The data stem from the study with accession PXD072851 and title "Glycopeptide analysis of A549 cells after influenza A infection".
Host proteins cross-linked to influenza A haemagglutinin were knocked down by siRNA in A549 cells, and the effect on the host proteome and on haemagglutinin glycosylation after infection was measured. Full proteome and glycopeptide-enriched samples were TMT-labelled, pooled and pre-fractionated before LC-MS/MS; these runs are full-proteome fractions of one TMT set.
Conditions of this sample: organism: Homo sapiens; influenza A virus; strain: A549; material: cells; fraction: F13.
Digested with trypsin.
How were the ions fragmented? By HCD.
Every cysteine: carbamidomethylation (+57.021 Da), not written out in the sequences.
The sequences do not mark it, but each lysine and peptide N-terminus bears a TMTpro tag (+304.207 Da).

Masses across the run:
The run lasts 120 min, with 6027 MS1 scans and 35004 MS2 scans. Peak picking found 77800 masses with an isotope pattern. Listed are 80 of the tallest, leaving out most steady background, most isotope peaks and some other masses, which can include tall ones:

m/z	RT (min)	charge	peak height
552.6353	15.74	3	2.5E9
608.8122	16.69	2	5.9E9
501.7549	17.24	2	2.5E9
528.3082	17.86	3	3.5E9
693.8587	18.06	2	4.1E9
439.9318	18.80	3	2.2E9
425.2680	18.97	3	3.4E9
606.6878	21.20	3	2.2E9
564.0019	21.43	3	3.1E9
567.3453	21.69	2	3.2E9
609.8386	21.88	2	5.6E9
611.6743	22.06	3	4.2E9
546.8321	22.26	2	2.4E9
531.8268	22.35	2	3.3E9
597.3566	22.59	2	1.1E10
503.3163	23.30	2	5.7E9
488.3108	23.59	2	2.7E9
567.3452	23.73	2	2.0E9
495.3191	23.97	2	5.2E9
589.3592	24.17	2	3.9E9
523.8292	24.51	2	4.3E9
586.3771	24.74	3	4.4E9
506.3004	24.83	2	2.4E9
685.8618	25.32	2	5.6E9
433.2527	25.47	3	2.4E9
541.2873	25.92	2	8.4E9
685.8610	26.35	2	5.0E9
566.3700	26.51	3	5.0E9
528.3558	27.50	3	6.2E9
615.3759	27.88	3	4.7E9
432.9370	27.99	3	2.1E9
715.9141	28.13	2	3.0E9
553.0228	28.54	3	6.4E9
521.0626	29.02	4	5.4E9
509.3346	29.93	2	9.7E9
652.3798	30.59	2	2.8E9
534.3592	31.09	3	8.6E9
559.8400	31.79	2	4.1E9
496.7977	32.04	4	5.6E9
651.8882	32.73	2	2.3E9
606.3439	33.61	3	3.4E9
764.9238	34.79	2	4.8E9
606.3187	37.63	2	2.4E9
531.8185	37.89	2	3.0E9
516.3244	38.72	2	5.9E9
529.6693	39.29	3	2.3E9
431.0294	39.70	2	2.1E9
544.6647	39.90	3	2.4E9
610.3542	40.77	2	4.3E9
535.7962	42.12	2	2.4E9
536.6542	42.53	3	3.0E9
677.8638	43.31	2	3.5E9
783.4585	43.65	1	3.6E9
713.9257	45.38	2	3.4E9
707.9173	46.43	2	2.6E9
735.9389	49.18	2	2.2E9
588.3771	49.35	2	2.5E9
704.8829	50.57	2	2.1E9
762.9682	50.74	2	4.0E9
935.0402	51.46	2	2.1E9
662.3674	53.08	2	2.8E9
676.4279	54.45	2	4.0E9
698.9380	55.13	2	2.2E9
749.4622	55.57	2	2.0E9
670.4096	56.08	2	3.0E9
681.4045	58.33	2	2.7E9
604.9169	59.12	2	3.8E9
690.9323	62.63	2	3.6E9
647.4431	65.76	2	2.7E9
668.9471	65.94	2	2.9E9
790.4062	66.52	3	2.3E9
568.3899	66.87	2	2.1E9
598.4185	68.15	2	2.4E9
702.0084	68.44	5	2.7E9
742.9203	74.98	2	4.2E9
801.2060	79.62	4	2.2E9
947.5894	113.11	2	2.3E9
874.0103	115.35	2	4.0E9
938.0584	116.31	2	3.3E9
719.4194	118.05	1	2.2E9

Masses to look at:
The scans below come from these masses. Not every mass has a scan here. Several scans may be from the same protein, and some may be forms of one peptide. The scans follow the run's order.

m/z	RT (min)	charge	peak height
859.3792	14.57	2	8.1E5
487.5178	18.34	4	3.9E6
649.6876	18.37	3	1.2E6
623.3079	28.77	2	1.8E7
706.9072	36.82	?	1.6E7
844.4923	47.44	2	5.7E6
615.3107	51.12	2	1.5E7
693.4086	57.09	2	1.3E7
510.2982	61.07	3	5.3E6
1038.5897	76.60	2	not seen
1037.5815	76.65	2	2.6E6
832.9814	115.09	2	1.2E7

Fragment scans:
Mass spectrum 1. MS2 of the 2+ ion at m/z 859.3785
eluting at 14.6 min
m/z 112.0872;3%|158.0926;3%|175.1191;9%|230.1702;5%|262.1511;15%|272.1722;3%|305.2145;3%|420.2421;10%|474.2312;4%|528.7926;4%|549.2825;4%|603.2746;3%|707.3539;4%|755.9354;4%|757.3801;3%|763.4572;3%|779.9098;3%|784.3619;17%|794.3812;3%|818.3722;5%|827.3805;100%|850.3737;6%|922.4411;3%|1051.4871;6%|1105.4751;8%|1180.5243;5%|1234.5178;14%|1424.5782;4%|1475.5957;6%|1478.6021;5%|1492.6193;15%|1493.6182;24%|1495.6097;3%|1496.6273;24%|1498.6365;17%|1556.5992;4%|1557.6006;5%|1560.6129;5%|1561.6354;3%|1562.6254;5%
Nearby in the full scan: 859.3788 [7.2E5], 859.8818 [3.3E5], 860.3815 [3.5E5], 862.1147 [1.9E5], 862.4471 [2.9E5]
Sequence: DEGTSQEEM[+15.9949]ESR (99%)
From: Sestrin-2 (SESN2, P58004)
Labelled peaks: 175.1191 (y1), 262.1511 (y2), 420.2421 (b1), 549.2825 (b2), 707.3539 (b4), 794.3812 (b5), 922.4411 (b6), 1051.4871 (b7), 1180.5243 (b8), 158.0926 (y1-NH3), 474.2312 (y4-CH4SO), 603.2746 (y5-CH4SO), 1105.4751 (y10-CH4SO), 1234.5178 (y11-CH4SO), 827.3805 (parent-CH4SO 2+), 850.3737 (parent-H2O 2+), 112.0872 (immonium R-NH3), 305.2145 (cleaved tag)

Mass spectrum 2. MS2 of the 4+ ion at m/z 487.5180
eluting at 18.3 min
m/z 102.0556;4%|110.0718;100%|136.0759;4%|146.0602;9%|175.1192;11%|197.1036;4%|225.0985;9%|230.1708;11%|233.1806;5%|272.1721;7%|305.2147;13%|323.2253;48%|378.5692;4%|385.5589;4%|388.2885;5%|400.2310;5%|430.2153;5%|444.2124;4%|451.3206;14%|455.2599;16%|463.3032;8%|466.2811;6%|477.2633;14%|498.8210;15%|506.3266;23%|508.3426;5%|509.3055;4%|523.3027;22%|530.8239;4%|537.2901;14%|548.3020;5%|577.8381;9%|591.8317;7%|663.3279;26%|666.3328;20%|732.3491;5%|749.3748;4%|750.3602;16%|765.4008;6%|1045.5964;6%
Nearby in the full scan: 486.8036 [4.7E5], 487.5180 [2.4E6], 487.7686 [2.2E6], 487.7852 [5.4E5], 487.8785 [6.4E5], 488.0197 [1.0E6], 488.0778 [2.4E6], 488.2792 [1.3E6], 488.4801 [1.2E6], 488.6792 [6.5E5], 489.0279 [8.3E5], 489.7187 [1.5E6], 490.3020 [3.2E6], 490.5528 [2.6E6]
Sequence: RVLEENHVEHQPR (99%)
From: Oxysterol-binding protein-related protein 3 (OSBPL3, Q9H4L5)
Labelled peaks: 175.1192 (y1), 272.1721 (y2), 400.2310 (y3), 537.2901 (y4), 666.3328 (y5), 765.4008 (y6), 466.2811 (b5 2+), 1045.5964 (b6), 523.3027 (b6 2+), 591.8317 (b7 2+), 102.0556 (immonium E), 110.0718 (immonium H), 305.2147 (cleaved tag)

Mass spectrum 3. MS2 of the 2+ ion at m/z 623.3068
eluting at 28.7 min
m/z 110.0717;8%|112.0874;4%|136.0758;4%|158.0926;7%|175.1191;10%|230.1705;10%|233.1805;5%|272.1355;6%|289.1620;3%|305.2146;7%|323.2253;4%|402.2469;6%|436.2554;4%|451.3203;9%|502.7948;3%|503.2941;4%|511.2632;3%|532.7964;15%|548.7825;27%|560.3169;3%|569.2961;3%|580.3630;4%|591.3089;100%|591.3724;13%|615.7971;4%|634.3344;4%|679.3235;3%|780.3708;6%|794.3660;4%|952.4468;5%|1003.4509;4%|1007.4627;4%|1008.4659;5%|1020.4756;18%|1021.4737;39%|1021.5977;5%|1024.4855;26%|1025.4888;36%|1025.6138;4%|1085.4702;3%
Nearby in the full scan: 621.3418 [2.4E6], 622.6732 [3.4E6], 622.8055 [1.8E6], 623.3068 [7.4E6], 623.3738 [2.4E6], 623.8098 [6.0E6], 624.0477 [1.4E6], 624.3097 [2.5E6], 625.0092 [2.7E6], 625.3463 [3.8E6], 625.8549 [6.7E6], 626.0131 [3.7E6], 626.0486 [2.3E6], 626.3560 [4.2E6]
Sequence: M[+15.9949]CMTLGGR (80%); MCM[+15.9949]TLGGR (10%)
Same sequence; the site is what is uncertain.
From: Mitochondrial inner membrane m-AAA protease component AFG3L2 (AFG3L2, Q9Y4W6)
Labelled peaks (first sequence): 175.1191 (y1), 289.1620 (y3), 402.2469 (y4), 503.2941 (y5), 634.3344 (y6), 794.3660 (y7), 158.0926 (y1-NH3), 272.1355 (y3-NH3), 679.3235 (b3-CH4SO), 780.3708 (b4-CH4SO), 591.3089 (parent-CH4SO 2+), 112.0874 (immonium R-NH3), 305.2146 (cleaved tag)

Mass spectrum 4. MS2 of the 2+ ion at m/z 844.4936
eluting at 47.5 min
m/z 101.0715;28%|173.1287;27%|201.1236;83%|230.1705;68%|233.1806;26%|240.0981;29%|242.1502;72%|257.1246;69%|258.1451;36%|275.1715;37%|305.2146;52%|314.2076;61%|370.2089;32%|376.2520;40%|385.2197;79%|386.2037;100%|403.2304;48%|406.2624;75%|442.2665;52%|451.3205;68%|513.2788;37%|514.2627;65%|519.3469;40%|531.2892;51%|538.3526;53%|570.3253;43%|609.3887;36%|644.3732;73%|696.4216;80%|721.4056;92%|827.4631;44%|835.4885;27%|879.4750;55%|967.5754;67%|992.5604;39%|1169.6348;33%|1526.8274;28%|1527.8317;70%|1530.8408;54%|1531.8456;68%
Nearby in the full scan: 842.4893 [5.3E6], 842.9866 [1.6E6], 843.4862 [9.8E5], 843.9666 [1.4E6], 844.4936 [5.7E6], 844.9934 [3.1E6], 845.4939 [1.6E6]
Sequence: TISDGTISASK (99%)
From: Formin-binding protein 1-like (FNBP1L, Q5T0N5)
Labelled peaks: 451.3205 (y1), 538.3526 (y2), 609.3887 (y3), 696.4216 (y4), 967.5754 (y7), 1169.6348 (y9), 406.2624 (b1), 519.3469 (b2), 721.4056 (b4), 879.4750 (b6), 992.5604 (b7), 835.4885 (parent-H2O 2+), 305.2146 (cleaved tag)

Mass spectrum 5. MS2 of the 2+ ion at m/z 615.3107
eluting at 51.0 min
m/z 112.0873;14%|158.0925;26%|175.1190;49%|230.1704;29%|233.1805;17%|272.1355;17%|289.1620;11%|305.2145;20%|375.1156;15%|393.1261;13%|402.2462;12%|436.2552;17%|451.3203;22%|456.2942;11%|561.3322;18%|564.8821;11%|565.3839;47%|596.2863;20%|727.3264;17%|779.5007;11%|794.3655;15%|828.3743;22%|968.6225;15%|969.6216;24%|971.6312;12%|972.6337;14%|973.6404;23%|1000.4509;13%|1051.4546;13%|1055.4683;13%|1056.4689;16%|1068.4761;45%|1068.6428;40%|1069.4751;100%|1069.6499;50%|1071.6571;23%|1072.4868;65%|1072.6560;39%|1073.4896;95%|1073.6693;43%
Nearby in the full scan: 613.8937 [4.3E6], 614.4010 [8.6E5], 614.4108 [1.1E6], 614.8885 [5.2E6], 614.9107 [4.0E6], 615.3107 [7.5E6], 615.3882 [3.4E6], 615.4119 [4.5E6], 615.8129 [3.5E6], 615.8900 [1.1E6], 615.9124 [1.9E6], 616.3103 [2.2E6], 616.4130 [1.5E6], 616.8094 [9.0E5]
Sequence: MCMTLGGR (99%)
From: Mitochondrial inner membrane m-AAA protease component AFG3L2 (AFG3L2, Q9Y4W6)
Labelled peaks: 175.1190 (y1), 289.1620 (y3), 402.2462 (y4), 794.3655 (y7), 436.2552 (b1), 596.2863 (b2), 727.3264 (b3), 828.3743 (b4), 158.0925 (y1-NH3), 272.1355 (y3-NH3), 112.0873 (immonium R-NH3), 305.2145 (cleaved tag)

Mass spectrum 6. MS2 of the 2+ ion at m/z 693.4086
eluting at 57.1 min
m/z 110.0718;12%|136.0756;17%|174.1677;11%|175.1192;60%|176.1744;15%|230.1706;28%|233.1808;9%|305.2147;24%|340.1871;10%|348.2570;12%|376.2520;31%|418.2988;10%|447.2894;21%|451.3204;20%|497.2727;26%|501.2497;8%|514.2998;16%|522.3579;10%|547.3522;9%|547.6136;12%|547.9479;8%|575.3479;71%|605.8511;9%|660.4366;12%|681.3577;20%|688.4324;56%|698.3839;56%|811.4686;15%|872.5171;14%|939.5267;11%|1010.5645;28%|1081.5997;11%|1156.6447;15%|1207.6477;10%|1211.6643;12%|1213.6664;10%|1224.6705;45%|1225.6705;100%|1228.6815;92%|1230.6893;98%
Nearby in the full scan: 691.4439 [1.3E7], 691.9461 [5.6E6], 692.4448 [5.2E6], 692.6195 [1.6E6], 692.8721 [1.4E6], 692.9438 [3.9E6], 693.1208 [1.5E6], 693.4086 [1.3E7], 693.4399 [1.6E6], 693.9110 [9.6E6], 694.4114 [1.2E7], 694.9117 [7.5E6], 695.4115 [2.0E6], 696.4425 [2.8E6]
Sequence: AAQIPSPLER (99%)
From: Oxysterol-binding protein-related protein 3 (OSBPL3, Q9H4L5)
Labelled peaks: 175.1192 (y1), 514.2998 (y4), 698.3839 (y6), 811.4686 (y7), 939.5267 (y8), 1010.5645 (y9), 376.2520 (b1), 447.2894 (b2), 575.3479 (b3), 688.4324 (b4), 872.5171 (b6), 497.2727 (y4-NH3), 681.3577 (y6-NH3), 348.2570 (a1), 547.3522 (a3), 660.4366 (a4), 340.1871 (PLE internal), 305.2147 (cleaved tag)

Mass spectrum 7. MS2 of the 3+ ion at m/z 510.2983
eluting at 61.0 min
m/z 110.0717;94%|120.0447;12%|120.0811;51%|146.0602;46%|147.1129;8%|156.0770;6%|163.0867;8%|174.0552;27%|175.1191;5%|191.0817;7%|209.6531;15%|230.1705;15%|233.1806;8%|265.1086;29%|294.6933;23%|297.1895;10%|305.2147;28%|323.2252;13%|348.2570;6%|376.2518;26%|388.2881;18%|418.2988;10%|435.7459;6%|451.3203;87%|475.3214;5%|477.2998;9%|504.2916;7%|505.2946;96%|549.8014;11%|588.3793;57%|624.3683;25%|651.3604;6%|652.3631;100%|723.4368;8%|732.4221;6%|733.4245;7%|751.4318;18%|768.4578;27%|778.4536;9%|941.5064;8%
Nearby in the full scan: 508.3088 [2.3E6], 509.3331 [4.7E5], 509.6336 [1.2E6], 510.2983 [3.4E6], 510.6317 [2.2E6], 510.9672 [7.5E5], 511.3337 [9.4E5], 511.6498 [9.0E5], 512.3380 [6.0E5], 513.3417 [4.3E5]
Sequence: AEFVW[+3.9949]HK (90%)
From: Sorting nexin-4 (SNX4, O95219)
Labelled peaks: 451.3203 (y1), 588.3793 (y2), 294.6933 (y2 2+), 778.4536 (y3), 376.2518 (b1), 505.2946 (b2), 652.3631 (b3), 751.4318 (b4), 941.5064 (b5), 733.4245 (b4-H2O), 348.2570 (a1), 477.2998 (a2), 624.3683 (a3), 723.4368 (a4), 504.2916 (parent-H2O 3+), 110.0717 (immonium H), 120.0811 (immonium F), 305.2147 (cleaved tag)

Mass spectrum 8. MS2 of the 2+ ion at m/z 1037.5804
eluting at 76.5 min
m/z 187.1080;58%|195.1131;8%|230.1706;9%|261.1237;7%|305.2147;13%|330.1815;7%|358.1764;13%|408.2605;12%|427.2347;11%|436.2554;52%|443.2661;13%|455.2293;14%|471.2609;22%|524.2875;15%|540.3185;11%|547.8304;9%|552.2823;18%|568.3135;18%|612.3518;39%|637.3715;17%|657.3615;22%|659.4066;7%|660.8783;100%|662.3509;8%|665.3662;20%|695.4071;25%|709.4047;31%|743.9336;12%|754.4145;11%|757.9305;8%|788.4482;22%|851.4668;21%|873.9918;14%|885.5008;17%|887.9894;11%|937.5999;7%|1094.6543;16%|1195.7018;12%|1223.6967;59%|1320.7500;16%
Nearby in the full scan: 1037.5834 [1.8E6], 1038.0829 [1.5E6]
Sequence: MPEKEPPPPYLPA (99%)
From: Lysosomal-associated transmembrane protein 4A (LAPTM4A, Q15012)
Labelled peaks: 187.1080 (y2), 657.3615 (y6), 754.4145 (y7), 851.4668 (y8), 436.2554 (b1), 662.3509 (b3), 1094.6543 (b4), 1223.6967 (b5), 1320.7500 (b6), 660.8783 (b6 2+), 709.4047 (b7 2+), 757.9305 (b8 2+), 887.9894 (b10 2+), 408.2605 (a1), 1195.7018 (a5), 195.1131 (PP internal), 261.1237 (PY internal), 358.1764 (PPY internal), 455.2293 (PPPY internal), 471.2609 (PPYL internal), 552.2823 (PPPPY internal), 568.3135 (PPPYL internal), 659.4066 (PEK internal), 665.3662 (PPPPYL internal), 788.4482 (PEKE internal), 885.5008 (PEKEP internal), 305.2147 (cleaved tag)

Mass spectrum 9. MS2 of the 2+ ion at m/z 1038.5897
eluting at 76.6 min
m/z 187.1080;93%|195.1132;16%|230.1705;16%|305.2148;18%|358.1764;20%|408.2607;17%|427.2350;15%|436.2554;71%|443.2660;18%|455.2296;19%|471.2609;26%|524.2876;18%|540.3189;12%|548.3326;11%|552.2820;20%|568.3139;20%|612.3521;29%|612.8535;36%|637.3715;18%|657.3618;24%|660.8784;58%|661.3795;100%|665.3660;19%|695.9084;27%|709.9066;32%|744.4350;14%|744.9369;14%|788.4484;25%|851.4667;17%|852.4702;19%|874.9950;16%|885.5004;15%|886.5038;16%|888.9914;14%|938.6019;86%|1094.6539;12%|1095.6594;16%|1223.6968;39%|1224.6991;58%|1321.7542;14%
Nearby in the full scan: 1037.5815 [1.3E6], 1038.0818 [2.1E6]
Sequence: MPEKEPPPPYLPA at M+2 (99%)
From: Lysosomal-associated transmembrane protein 4A (LAPTM4A, Q15012)
Labelled peaks: 187.1080 (y2), 657.3618 (y6), 851.4667 (y8), 436.2554 (b1), 1094.6539 (b4), 1223.6968 (b5), 660.8784 (b6 2+), 408.2607 (a1), 358.1764 (PPY internal), 455.2296 (PPPY internal), 471.2609 (PPYL internal), 552.2820 (PPPPY internal), 568.3139 (PPPYL internal), 665.3660 (PPPPYL internal), 788.4484 (PEKE internal), 885.5004 (PEKEP internal), 305.2148 (cleaved tag), 661.3795 (b6 2+ 13C), 852.4702 (y8 13C), 886.5038 (PEKEP internal 13C), 1095.6594 (b4 13C), 1224.6991 (b5 13C)

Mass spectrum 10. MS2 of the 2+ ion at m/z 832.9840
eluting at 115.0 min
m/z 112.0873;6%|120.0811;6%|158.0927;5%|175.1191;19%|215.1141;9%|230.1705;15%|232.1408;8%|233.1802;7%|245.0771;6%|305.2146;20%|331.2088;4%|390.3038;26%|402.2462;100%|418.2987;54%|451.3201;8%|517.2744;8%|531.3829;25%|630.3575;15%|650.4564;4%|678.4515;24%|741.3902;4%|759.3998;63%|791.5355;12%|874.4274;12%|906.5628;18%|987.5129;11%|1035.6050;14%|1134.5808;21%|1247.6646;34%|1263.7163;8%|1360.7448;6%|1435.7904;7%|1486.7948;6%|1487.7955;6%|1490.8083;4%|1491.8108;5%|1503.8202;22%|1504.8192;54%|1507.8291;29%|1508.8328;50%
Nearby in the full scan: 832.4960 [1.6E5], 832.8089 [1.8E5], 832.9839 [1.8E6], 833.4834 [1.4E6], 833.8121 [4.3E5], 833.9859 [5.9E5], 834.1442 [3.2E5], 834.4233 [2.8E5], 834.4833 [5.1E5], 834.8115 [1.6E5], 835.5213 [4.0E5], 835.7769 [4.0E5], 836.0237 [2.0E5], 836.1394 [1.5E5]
Sequence: ILFIDEIDAVGR (99%)
From: Mitochondrial inner membrane m-AAA protease component AFG3L2 (AFG3L2, Q9Y4W6)
Labelled peaks: 175.1191 (y1), 232.1408 (y2), 331.2088 (y3), 402.2462 (y4), 517.2744 (y5), 630.3575 (y6), 759.3998 (y7), 874.4274 (y8), 987.5129 (y9), 1134.5808 (y10), 1247.6646 (y11), 418.2987 (b1), 531.3829 (b2), 678.4515 (b3), 791.5355 (b4), 906.5628 (b5), 1035.6050 (b6), 1263.7163 (b8), 158.0927 (y1-NH3), 215.1141 (y2-NH3), 741.3902 (y7-H2O), 390.3038 (a1), 650.4564 (a3), 245.0771 (DE internal), 112.0873 (immonium R-NH3), 120.0811 (immonium F), 305.2146 (cleaved tag)

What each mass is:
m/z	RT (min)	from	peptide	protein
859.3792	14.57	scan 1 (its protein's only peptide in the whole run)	DEGTSQEEM[+15.9949]ESR	SESN2 (rests on one peptide)
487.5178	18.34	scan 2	RVLEENHVEHQPR	OSBPL3
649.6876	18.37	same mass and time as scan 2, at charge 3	RVLEENHVEHQPR	OSBPL3
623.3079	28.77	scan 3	M[+15.9949]CMTLGGR (site uncertain)	AFG3L2
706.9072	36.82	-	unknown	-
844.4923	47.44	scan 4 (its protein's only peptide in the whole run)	TISDGTISASK	FNBP1L (rests on one peptide)
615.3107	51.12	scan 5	MCMTLGGR	AFG3L2
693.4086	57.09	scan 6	AAQIPSPLER	OSBPL3
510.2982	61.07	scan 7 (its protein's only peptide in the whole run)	AEFVW[+3.9949]HK	SNX4 (rests on one peptide)
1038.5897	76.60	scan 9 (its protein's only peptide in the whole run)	MPEKEPPPPYLPA at M+2	LAPTM4A (rests on one peptide)
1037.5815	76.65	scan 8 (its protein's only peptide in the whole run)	MPEKEPPPPYLPA	LAPTM4A (rests on one peptide)
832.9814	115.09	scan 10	ILFIDEIDAVGR	AFG3L2

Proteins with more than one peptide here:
- Scans 2 and 6: 2 peptides of Oxysterol-binding protein-related protein 3 (OSBPL3, Q9H4L5). These scans cover residues 572-581 and 841-853 of its 887 residues.
- Scans 3, 5 and 10: 2 peptides of Mitochondrial inner membrane m-AAA protease component AFG3L2 (AFG3L2, Q9Y4W6). These scans cover residues 403-414 and 625-632 of its 797 residues.